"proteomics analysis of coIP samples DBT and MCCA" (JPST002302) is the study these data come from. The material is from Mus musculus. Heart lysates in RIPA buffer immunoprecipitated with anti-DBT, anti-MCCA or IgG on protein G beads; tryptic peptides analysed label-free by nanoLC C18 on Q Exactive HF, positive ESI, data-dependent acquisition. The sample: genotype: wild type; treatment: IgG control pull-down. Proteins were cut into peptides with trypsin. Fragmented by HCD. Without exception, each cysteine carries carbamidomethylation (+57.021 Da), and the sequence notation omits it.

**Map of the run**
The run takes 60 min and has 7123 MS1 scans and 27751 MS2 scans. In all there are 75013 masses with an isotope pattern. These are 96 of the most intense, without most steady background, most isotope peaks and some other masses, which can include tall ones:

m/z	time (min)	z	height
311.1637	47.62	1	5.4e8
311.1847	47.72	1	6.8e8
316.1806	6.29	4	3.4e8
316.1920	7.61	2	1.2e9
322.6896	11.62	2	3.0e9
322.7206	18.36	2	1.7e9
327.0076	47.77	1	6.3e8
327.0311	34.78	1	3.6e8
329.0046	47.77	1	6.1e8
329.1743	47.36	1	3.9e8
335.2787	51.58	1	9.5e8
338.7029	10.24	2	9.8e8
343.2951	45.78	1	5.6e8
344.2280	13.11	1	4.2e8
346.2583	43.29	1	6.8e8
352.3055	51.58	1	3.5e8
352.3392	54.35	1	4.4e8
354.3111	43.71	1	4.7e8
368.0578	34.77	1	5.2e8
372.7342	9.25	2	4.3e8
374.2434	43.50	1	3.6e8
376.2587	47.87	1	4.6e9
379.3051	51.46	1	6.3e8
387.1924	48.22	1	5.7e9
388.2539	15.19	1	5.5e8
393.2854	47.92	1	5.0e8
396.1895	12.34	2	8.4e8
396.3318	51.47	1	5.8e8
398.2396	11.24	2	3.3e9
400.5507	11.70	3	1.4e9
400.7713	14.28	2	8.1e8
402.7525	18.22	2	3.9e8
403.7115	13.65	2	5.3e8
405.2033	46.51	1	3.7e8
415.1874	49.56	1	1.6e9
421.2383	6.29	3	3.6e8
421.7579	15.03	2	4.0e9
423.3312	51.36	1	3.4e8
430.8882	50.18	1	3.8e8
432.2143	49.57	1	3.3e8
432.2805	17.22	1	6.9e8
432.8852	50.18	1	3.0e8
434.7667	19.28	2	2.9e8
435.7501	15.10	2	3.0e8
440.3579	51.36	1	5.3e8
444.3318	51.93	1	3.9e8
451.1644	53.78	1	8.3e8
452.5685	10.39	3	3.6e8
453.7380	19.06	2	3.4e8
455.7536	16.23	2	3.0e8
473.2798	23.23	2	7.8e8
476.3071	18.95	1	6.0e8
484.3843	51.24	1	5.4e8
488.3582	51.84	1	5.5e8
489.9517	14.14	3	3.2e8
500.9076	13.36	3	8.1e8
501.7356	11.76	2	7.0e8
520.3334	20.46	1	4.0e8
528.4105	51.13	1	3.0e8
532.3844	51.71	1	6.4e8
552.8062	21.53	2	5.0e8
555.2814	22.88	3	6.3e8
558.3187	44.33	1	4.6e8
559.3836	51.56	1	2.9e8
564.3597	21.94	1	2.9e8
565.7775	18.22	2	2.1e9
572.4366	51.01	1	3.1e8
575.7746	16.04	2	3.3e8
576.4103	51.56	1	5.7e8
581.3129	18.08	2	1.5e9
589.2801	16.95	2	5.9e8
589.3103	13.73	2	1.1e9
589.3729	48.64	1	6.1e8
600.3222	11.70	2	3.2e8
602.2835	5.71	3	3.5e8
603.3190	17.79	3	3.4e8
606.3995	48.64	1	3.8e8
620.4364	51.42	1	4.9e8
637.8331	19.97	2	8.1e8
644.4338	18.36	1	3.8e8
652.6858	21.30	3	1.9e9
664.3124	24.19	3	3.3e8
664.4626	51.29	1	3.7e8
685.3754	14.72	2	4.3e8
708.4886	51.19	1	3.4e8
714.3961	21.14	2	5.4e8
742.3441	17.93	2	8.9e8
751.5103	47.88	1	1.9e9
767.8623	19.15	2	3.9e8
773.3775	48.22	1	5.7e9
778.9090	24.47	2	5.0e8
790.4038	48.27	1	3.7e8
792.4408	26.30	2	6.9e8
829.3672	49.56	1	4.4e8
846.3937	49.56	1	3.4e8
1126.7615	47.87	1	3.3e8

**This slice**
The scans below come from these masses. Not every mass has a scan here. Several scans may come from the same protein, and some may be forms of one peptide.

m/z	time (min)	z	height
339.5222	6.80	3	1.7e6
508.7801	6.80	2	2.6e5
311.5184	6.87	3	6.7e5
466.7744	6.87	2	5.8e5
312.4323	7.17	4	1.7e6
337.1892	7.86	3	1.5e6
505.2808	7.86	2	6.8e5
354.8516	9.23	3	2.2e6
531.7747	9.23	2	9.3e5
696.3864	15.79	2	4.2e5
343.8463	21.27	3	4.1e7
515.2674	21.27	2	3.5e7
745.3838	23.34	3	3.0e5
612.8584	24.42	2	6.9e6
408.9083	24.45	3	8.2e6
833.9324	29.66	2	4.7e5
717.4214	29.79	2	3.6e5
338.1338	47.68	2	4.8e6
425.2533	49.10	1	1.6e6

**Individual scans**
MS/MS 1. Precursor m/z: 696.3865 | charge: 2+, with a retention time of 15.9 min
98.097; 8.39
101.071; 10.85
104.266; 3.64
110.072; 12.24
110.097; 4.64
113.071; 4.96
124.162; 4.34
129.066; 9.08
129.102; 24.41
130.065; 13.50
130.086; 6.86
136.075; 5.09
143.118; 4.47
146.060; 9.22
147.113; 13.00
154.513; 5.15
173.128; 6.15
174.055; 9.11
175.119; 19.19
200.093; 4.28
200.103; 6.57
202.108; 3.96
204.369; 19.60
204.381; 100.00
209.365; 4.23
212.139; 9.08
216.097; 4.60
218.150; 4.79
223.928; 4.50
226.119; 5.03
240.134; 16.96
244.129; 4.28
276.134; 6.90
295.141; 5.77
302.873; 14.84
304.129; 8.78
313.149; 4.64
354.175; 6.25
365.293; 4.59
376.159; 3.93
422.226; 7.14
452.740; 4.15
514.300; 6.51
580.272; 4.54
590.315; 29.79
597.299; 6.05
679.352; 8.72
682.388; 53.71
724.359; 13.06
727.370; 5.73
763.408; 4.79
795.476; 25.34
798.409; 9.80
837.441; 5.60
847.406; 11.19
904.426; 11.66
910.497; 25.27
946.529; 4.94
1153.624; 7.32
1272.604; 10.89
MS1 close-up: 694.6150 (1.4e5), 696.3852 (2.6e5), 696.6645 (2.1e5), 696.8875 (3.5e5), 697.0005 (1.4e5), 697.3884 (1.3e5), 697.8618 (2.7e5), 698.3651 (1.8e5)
Peak assignments: no ion series assigned
Rank 1: unknown

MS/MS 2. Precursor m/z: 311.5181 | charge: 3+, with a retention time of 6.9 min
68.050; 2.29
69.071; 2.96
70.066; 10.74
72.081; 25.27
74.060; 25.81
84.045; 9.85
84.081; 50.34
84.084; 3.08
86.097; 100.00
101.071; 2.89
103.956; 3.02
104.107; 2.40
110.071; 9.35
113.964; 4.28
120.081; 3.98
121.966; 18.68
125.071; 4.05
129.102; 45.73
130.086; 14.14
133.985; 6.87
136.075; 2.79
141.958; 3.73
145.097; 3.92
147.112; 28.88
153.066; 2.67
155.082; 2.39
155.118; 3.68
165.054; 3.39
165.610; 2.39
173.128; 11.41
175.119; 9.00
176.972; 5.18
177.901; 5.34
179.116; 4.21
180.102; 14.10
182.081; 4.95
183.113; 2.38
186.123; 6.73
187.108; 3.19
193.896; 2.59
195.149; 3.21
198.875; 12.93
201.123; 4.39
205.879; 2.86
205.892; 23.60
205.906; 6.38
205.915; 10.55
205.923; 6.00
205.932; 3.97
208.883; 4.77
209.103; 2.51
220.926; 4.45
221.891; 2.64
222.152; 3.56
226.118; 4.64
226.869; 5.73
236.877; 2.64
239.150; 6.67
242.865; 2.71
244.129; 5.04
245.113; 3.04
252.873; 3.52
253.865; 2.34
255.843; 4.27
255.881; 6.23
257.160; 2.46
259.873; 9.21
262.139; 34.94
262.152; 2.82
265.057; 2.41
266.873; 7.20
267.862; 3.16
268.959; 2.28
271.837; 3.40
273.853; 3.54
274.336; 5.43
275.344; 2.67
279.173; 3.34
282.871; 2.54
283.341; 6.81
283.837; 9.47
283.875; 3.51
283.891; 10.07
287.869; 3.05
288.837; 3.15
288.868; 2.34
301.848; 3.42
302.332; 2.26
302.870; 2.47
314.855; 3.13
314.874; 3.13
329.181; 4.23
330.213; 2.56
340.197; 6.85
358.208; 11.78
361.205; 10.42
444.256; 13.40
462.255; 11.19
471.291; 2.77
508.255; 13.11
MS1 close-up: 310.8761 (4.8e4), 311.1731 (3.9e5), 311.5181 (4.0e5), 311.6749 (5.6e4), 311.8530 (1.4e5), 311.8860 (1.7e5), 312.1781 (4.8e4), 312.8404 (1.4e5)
Peak assignments: 86.097: imm. L/I; 84.081: imm. K-NH3; 129.102: y1-H2O; 262.139: y2; 147.112: y1; 74.060: y1^2; 72.081: imm. V; 130.086: y1-NH3; 358.208: b4; 462.255: y4; 361.205: y3; 340.197: b4-H2O; 186.123: b2; 239.150: b3-H2O; 244.129: y2-H2O; 120.081: b3-H2O^2; 245.113: y2-NH3; 471.291: b5; 330.213: a4; 257.160: b3
Rank 1: GKATLTVDK (confident)

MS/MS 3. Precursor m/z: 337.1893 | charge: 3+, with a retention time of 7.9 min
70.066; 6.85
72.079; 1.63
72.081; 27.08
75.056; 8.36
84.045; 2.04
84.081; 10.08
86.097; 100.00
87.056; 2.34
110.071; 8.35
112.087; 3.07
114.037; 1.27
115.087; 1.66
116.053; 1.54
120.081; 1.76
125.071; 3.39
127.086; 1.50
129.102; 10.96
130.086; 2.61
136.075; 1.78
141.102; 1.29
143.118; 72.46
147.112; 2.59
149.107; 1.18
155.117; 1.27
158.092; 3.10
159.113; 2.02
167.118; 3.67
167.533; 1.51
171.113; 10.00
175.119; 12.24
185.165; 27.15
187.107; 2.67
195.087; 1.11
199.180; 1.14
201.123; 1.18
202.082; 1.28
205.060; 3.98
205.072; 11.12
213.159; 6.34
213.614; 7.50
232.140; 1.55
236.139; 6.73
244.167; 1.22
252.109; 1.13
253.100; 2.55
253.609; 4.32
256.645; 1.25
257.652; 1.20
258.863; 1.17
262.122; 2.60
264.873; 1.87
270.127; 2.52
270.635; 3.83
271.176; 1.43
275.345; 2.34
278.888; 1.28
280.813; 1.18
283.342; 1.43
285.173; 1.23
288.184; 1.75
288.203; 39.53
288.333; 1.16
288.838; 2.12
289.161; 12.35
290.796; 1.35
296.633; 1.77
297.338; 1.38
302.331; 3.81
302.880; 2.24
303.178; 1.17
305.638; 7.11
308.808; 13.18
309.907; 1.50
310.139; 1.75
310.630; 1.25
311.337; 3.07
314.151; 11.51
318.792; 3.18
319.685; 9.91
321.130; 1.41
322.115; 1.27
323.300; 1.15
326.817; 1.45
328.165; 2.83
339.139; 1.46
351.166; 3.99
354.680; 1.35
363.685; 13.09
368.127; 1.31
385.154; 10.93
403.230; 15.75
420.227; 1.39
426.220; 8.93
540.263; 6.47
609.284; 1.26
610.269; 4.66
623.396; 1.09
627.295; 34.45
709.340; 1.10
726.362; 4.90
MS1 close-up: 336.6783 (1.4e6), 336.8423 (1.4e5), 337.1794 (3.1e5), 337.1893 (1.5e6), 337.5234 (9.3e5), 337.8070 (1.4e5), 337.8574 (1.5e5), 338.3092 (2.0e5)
Peak assignments: 86.097: imm. L/I; 143.118: a2; 627.295: y6; 185.165: int(IV-CO); 72.081: imm. V; 363.685: y7^2; 289.161: y3; 175.119: y1; 314.151: y6^2; 171.113: b2; 426.220: y4; 110.071: imm. H; 213.614: y4^2; 305.638: y6-NH3^2; 540.263: y5; 213.159: int(IV); 726.362: y7; 610.269: y6-NH3; 270.635: y5^2; 158.092: y1-NH3; 112.087: imm. R-NH3; 187.107: int(VS); 262.122: y5-NH3^2; 87.056: imm. N; 159.113: int(VS-CO); 232.140: y2; 339.139: int(SNH); 321.130: int(SNH-H2O); 420.227: y8^2; 354.680: y7-H2O^2; 202.082: int(SN); 609.284: y6-H2O; 252.109: int(NH); 195.087: int(HG); 709.340: y7-NH3
Rank 1: GIIVSNHGGR (confident)

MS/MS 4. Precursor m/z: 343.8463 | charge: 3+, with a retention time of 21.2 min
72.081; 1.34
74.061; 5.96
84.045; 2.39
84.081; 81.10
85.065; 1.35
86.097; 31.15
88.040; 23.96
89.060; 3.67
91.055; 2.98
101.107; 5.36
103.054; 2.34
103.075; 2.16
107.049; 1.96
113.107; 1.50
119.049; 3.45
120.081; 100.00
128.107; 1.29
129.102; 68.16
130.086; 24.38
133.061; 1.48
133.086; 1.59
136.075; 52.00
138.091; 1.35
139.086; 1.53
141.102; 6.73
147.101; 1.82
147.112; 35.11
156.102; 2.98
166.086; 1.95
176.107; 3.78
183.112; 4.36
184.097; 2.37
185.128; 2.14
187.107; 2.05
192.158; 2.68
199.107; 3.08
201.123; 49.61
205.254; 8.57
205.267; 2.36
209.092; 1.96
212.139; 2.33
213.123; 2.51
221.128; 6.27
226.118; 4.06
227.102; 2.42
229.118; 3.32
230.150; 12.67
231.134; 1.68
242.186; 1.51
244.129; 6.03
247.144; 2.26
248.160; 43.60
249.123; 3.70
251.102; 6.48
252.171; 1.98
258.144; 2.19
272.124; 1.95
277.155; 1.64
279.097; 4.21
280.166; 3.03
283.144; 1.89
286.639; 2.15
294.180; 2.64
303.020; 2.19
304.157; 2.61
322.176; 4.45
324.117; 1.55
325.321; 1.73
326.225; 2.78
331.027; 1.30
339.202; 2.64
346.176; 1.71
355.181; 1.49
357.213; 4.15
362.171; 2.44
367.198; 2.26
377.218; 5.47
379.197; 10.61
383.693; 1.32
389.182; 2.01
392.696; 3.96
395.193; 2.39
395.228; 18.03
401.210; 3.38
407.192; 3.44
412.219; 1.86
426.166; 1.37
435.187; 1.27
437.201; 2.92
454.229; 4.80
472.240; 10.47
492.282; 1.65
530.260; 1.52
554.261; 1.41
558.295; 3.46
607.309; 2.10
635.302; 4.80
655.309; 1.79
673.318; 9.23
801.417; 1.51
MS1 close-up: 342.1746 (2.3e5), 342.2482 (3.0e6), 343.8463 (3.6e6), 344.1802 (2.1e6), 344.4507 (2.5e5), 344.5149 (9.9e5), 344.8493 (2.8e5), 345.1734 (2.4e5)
Peak assignments: 120.081: imm. F; 84.081: imm. K-NH3; 129.102: y1-H2O; 136.075: imm. Y; 201.123: a2; 248.160: y2; 147.112: y1; 86.097: imm. L/I; 130.086: y1-NH3; 88.040: a1; 395.228: y3; 230.150: y2-H2O; 472.240: b4; 673.318: y5; 251.102: int(DY-CO); 221.128: int(FT-CO); 244.129: int(KD); 74.061: y1^2; 377.218: y3-H2O; 101.107: imm. K; 635.302: b5; 454.229: b4-H2O; 279.097: int(DY); 357.213: b3; 392.696: y6-NH3^2; 249.123: int(FT); 558.295: y4; 407.192: int(KDY); 401.210: y6^2; 229.118: b2; 339.202: b3-H2O; 607.309: a5; 655.309: y5-H2O; 231.134: y2-NH3; 801.417: y6; 242.186: int(LK); 554.261: int(KDYF); 426.166: int(DYF)
Rank 1: DLKDYFTK (confident)

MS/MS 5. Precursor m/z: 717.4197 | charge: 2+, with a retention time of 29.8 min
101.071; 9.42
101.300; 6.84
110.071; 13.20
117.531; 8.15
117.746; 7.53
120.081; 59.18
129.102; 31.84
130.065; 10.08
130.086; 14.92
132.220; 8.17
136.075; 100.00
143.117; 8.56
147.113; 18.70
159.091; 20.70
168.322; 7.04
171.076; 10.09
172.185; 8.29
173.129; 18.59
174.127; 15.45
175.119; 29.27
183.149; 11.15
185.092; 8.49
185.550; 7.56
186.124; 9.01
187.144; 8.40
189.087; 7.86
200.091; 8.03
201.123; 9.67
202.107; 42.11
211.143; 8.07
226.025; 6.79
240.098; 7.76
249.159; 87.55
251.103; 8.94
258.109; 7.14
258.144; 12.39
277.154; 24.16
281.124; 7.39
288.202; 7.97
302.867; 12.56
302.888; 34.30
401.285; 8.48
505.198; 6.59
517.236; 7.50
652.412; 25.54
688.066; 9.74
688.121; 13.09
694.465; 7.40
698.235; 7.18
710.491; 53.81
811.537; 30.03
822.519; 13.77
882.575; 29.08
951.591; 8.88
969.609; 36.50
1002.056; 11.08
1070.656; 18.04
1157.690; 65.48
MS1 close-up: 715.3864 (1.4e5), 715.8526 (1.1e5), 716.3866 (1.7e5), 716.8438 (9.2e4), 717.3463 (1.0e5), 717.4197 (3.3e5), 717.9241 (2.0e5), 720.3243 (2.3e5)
Peak assignments: 136.075: imm. Y; 249.159: a2; 1157.690: y11; 710.491: y6; 969.609: y9; 811.537: y7; 175.119: y1; 882.575: y8; 277.154: b2; 1070.656: y10; 183.149: int(PL-CO); 171.076: int(ST-H2O); 251.103: int(YS); 951.591: y9-H2O; 401.285: y3; 211.143: int(PL); 288.202: y2; 189.087: int(ST)
Rank 1: LYSTSATPLVLLR (confident)

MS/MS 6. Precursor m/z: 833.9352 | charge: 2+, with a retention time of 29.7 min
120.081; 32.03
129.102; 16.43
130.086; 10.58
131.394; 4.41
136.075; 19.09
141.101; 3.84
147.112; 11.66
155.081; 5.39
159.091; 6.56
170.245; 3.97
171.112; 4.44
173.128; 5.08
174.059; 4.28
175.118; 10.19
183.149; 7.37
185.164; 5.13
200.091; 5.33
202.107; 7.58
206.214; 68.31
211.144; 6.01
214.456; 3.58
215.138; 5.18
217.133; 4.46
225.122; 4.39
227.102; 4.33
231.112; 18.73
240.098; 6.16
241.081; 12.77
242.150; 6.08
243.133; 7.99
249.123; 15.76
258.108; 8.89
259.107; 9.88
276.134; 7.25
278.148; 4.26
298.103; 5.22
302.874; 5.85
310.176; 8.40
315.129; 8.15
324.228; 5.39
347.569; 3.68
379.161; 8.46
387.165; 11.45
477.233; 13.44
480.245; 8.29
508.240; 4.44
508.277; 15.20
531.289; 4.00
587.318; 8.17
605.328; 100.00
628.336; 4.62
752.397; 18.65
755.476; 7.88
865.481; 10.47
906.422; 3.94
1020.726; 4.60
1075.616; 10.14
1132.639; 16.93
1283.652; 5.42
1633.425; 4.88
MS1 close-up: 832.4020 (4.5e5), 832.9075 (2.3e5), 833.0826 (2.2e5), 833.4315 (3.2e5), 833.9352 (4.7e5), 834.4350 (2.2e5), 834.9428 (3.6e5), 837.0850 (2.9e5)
Peak assignments: 605.328: y5; 120.081: imm. F; 136.075: imm. Y; 752.397: y6; 1132.639: y10; 129.102: y1-H2O; 249.123: a2; 508.277: y4; 147.112: y1; 387.165: b3-H2O; 130.086: y1-NH3; 865.481: y7; 1075.616: y9; 259.107: b2-H2O; 258.108: int(QE); 310.176: y2; 587.318: y5-H2O; 315.129: int(QEG); 183.149: int(PL-CO); 276.134: int(FQ); 240.098: int(QE-H2O); 211.144: int(PL); 155.081: int(GP); 324.228: int(PLL)
Rank 1: EFQEGPLLFPPTYK selected as M+1 (probable)

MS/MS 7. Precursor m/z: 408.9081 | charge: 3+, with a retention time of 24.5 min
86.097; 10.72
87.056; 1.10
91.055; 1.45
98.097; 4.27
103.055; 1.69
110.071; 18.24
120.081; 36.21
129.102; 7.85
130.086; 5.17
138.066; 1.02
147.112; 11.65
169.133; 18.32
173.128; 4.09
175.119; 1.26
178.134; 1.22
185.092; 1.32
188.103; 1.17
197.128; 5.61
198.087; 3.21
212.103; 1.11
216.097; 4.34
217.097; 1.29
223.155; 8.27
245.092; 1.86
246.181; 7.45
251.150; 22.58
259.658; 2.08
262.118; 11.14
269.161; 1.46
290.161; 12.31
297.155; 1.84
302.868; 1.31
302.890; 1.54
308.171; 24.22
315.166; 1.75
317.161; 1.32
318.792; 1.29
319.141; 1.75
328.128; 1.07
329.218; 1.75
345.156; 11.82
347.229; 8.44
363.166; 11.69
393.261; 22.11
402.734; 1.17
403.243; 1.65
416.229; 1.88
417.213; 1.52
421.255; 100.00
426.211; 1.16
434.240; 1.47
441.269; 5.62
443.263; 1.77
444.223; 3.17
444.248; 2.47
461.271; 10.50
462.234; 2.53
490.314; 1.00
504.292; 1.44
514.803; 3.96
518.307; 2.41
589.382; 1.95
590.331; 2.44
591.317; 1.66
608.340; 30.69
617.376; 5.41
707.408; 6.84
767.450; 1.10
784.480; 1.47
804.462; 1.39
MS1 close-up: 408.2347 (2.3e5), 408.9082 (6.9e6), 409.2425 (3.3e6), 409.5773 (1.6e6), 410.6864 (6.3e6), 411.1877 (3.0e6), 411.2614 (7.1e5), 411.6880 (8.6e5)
Peak assignments: 421.255: b4; 120.081: imm. F; 608.340: y5; 308.171: b3; 251.150: b2; 393.261: a4; 169.133: int(PV-CO); 110.071: imm. H; 290.161: b3-H2O; 345.156: int(FNT-H2O); 363.166: int(FNT); 147.112: y1; 262.118: int(FN); 86.097: imm. L/I; 461.271: y4; 347.229: y3; 223.155: a2; 129.102: y1-H2O; 246.181: y2; 707.408: y6; 197.128: int(PV); 617.376: b6; 130.086: y1-NH3; 216.097: int(NT); 198.087: int(NT-H2O); 462.234: int(VFNT); 444.248: y4-NH3; 590.331: y5-H2O; 518.307: b5; 259.658: b5^2; 589.382: a6; 297.155: int(NTV-H2O); 443.263: y4-H2O; 329.218: y3-H2O; 315.166: int(NTV); 591.317: y5-NH3; 403.243: b4-H2O; 804.462: y7; 188.103: int(NT-CO); 402.734: y7^2; 87.056: imm. N; 490.314: a5
Rank 1: HLGLPVFNTVK (confident)

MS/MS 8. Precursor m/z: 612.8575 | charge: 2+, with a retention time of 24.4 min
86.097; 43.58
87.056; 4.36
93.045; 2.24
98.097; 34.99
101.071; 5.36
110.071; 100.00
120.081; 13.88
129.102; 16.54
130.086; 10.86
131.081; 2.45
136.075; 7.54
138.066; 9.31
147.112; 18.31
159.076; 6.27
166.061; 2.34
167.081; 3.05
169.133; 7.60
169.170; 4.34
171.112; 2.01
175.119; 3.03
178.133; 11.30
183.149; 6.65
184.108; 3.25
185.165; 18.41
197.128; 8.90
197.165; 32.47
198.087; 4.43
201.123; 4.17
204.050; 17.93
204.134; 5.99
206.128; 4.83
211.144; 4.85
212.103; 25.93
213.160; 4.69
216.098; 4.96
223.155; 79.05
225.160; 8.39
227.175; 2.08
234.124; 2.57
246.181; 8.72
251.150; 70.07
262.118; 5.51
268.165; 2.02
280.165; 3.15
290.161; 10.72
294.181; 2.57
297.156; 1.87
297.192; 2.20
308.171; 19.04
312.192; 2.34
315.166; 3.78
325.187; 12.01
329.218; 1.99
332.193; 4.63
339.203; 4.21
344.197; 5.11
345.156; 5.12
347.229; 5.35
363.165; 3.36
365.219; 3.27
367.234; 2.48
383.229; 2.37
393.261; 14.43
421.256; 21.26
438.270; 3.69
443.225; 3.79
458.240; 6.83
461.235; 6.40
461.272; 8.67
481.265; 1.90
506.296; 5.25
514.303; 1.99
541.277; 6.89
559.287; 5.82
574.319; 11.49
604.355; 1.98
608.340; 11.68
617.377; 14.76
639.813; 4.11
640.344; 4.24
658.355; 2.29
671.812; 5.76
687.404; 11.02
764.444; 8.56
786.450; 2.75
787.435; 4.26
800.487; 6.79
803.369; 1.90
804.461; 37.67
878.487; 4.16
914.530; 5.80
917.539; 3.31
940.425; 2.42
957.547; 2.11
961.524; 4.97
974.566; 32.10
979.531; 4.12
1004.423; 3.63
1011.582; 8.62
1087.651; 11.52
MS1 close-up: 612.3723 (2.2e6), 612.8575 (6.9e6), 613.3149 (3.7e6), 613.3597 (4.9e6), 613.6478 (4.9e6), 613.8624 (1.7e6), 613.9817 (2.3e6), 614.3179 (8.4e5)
The same neutral mass as scan 7, at another charge and at about the same time. The peaks in common include scan 7's b4, b6, y1, y2, y3, y4, y5 and y7.
Peak assignments: 110.071: imm. H; 223.155: a2; 251.150: b2; 86.097: imm. L/I; 804.461: y7; 974.566: y9; 421.256: b4; 308.171: b3; 147.112: y1; 129.102: y1-H2O; 617.377: b6; 393.261: a4; 120.081: imm. F; 608.340: y5; 1087.651: y10; 130.086: y1-NH3; 290.161: b3-H2O; 197.128: int(PV); 246.181: y2; 461.272: y4; 764.444: b7; 169.133: int(PV-CO); 458.240: int(PVFN); 183.149: int(LP-CO); 559.287: int(PVFNT); 262.118: int(FN); 347.229: y3; 345.156: int(FNT-H2O); 344.197: int(PVF); 961.524: b9-H2O; 216.098: int(NT); 211.144: int(LP); 198.087: int(NT-H2O); 87.056: imm. N; 787.435: y7-NH3; 201.123: int(TV); 878.487: b8; 979.531: b9; 315.166: int(NTV); 363.165: int(FNT); 917.539: y8; 786.450: y7-H2O; 234.124: int(FN-CO); 367.234: int(GLPV); 658.355: int(PVFNTV); 957.547: y9-NH3; 268.165: int(GLP); 171.112: int(LG); 329.218: y3-H2O; 481.265: b9-H2O^2; 297.156: int(NTV-H2O)
Rank 1: HLGLPVFNTVK (confident)
Likely interfering peptide: IVPNILLEQGK [z=2] - 204.134: y2; 213.160: b2; 332.193: y3; 461.235: y4; 574.319: y5; 687.404: y6; 800.487: y7; 914.530: y8; 1011.582: y9

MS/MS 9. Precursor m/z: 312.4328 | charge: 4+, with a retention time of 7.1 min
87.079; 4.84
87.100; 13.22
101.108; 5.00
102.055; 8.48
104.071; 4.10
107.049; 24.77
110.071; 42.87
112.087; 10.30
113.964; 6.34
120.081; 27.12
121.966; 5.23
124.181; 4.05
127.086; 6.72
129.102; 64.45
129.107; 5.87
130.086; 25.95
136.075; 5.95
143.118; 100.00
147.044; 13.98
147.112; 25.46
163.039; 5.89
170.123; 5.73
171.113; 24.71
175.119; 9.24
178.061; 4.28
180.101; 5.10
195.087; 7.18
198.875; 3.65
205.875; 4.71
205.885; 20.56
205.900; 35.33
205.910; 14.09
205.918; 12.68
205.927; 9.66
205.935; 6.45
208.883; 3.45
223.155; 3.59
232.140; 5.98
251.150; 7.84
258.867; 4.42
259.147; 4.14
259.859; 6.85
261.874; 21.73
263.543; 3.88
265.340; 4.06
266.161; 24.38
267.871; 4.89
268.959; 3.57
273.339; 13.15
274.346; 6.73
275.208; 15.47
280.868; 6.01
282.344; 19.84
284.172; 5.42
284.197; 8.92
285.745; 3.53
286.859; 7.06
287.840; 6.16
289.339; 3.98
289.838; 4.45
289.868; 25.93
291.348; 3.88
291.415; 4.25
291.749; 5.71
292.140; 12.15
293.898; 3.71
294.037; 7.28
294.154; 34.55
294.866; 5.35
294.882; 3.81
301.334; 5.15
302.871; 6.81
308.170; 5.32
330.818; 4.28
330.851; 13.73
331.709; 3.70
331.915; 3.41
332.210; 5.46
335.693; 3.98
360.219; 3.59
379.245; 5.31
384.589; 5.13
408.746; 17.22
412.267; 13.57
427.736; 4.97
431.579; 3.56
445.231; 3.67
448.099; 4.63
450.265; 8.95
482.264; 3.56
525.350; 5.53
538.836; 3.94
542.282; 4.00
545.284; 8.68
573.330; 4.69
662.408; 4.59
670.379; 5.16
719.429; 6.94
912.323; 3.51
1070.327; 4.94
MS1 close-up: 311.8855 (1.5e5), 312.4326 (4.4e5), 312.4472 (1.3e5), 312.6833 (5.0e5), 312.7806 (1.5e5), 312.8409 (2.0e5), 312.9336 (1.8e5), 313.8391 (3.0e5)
Peak assignments: 143.118: a2; 129.102: y1-H2O; 110.071: imm. H; 130.086: y1-NH3; 147.112: y1; 171.113: b2; 408.746: y7^2; 275.208: y2; 412.267: y3; 292.140: int(PGH); 450.265: y8-CH4SO^2; 284.197: b3; 719.429: y6; 525.350: y4; 308.170: int(GHI); 379.245: int(IHK); 670.379: int(PGHIHK); 101.108: imm. K; 662.408: y5; 542.282: int(PGHIH); 331.709: y5^2; 445.231: int(GHIH); 360.219: y6^2; 482.264: y8^2
Rank 1: IGIM(ox)PGHIHKK (confident)

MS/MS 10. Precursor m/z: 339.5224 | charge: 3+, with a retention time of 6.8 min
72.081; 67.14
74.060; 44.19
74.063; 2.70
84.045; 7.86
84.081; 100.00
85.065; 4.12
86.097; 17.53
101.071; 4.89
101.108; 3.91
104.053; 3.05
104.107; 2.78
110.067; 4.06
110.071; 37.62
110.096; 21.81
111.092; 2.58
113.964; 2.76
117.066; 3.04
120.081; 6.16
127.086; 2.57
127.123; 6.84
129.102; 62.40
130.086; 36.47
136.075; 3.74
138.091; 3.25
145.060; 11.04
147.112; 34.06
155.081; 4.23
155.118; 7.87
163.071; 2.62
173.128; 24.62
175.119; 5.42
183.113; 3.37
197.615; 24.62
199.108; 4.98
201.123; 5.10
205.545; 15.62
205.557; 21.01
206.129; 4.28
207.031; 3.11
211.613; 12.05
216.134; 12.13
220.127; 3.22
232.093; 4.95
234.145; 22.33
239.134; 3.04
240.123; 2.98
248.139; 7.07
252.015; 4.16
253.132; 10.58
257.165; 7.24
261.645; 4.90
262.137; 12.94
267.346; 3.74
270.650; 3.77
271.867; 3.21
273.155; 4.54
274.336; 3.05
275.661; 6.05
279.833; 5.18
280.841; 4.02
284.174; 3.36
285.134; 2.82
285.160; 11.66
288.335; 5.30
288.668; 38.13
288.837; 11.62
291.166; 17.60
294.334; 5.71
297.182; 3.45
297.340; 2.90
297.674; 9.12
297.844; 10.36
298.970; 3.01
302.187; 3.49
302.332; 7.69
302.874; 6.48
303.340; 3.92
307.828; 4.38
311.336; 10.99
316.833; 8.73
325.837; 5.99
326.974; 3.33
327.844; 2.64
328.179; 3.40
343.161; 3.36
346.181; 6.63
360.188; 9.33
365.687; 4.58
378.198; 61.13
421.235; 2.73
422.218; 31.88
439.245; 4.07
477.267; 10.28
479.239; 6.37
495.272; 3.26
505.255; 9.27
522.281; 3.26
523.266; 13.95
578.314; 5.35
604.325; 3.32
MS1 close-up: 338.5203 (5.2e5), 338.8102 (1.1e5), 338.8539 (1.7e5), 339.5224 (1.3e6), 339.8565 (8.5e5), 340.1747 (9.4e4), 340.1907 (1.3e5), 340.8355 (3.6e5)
Peak assignments: 84.081: imm. K-NH3; 72.081: imm. V; 129.102: y1-H2O; 378.198: y4; 74.060: y1^2; 110.071: imm. H; 130.086: y1-NH3; 147.112: y1; 422.218: b3-NH3; 173.128: int(TV-CO); 234.145: y2; 291.166: y3; 523.266: b4-NH3; 262.137: b4-NH3^2; 216.134: y2-H2O; 211.613: b3-NH3^2; 285.160: b2-NH3; 145.060: int(SG); 477.267: y5; 360.188: y4-H2O; 155.118: b1; 127.123: a1; 120.081: imm. F; 578.314: y6; 201.123: int(TV); 232.093: int(SGS); 261.645: b4-H2O^2; 273.155: y3-H2O; 439.245: b3; 101.108: imm. K; 270.650: b4^2; 302.187: b2; 183.113: int(TV-H2O); 284.174: b2-H2O; 522.281: b4-H2O; 220.127: b3^2; 239.134: y5^2; 117.066: int(SG-CO); 285.134: int(FH); 421.235: b3-H2O
Rank 1: (+26)-KFHTVSGSK (probable)

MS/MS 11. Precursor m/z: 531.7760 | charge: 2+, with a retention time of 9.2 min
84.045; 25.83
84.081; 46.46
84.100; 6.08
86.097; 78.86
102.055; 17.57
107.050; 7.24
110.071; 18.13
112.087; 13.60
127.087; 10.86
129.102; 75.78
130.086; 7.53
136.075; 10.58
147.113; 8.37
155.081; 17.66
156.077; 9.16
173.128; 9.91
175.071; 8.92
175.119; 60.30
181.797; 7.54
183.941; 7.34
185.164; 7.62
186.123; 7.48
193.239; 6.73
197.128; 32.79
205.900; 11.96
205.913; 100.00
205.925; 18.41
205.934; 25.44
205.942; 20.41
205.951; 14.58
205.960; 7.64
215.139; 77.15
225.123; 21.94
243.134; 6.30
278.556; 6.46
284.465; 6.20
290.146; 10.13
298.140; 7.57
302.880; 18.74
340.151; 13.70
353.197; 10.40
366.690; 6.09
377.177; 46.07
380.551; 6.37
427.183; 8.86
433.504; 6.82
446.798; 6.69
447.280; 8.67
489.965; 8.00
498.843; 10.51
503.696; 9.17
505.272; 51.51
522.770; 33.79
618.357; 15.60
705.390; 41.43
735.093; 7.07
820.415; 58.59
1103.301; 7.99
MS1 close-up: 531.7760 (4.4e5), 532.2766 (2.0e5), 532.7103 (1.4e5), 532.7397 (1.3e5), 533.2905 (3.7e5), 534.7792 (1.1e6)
Peak assignments: 86.097: imm. L/I; 215.139: a2; 175.119: y1; 820.415: y7; 505.272: y4; 84.081: imm. K-NH3; 377.177: y3; 705.390: y6; 522.770: prec-H2O^2; 84.045: imm. E-H2O; 225.123: b2-H2O; 102.055: a1; 618.357: y5; 340.151: b3-H2O; 112.087: imm. R-NH3; 353.197: y6^2; 290.146: y2; 427.183: b4-H2O; 243.134: b2
Rank 1: ELDSLKSDR (confident)

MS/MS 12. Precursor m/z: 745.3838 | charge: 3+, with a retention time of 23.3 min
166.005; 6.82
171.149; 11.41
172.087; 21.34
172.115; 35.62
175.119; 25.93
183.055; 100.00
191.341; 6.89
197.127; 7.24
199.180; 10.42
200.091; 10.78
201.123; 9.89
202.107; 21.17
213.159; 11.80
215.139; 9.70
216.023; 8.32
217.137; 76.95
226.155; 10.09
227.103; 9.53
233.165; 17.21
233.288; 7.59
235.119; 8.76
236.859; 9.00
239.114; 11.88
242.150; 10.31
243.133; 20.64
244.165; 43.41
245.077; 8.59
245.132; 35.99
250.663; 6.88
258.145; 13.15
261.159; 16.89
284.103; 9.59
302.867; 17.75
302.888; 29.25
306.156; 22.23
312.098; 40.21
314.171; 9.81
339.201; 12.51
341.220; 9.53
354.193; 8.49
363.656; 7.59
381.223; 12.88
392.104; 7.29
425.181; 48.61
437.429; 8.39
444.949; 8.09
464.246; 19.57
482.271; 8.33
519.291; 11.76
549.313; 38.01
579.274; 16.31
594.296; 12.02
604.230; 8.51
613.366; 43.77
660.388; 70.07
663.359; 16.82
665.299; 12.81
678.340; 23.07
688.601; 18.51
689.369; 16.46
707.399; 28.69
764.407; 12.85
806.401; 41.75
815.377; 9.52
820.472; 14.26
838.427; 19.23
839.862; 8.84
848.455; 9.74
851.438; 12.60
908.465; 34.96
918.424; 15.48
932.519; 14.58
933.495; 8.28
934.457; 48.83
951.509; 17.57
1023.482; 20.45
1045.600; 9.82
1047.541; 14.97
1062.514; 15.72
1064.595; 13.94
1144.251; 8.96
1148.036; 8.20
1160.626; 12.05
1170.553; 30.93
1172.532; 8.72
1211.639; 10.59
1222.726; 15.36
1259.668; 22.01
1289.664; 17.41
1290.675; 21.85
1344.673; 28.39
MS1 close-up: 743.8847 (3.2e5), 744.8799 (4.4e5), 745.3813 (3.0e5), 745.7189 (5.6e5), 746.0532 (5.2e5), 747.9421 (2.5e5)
Peak assignments: 217.137: a2; 244.165: y2; 549.313: y5; 245.132: b2; 908.465: y9; 1170.553: y11; 306.156: int(PAH); 1023.482: y10; 838.427: b7; 951.509: b8; 663.359: y6; 1064.595: b9; 381.223: y3; 764.407: y7; 851.438: y8; 226.155: y2-H2O; 341.220: int(LIN); 933.495: b8-H2O
Rank 1: MLINQHTLIFDGSTNPAHPK (confident)

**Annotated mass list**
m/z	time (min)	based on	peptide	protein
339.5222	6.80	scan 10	(+26)-KFHTVSGSK	Hnrnpab
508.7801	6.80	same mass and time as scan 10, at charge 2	(+26)-KFHTVSGSK	Hnrnpab
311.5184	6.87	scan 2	GKATLTVDK	Igh
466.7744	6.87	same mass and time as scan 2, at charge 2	GKATLTVDK	Igh
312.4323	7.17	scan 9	IGIM(ox)PGHIHKK	Suclg1
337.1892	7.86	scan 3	GIIVSNHGGR	Hao2
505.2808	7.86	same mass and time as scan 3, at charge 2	GIIVSNHGGR	Hao2
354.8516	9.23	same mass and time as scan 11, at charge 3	ELDSLKSDR	Bdh1
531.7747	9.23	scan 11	ELDSLKSDR	Bdh1
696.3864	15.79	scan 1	unlabelled	-
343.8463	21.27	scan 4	DLKDYFTK	Hnrnpab
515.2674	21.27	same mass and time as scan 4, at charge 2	DLKDYFTK	Hnrnpab
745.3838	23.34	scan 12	MLINQHTLIFDGSTNPAHPK	Pdk2
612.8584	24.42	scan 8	HLGLPVFNTVK	Suclg1
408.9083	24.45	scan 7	HLGLPVFNTVK	Suclg1
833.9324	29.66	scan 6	EFQEGPLLFPPTYK selected as M+1	Inpp5k
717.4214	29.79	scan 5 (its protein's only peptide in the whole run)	LYSTSATPLVLLR	Coq6 (rests on one peptide)
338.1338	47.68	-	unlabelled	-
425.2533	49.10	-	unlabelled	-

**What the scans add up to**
- Scans 4 and 10: 2 peptides of Heterogeneous nuclear ribonucleoprotein A/B (Hnrnpab, Q99020). These scans cover residues 90-97 and 220-228 of its 285 residues.
- Scans 7, 8 and 9: 2 peptides of Succinate--CoA ligase [ADP/GDP-forming] subunit alpha, mitochondrial (Suclg1, Q9WUM5). These scans cover residues 95-105 and 183-193 of its 346 residues.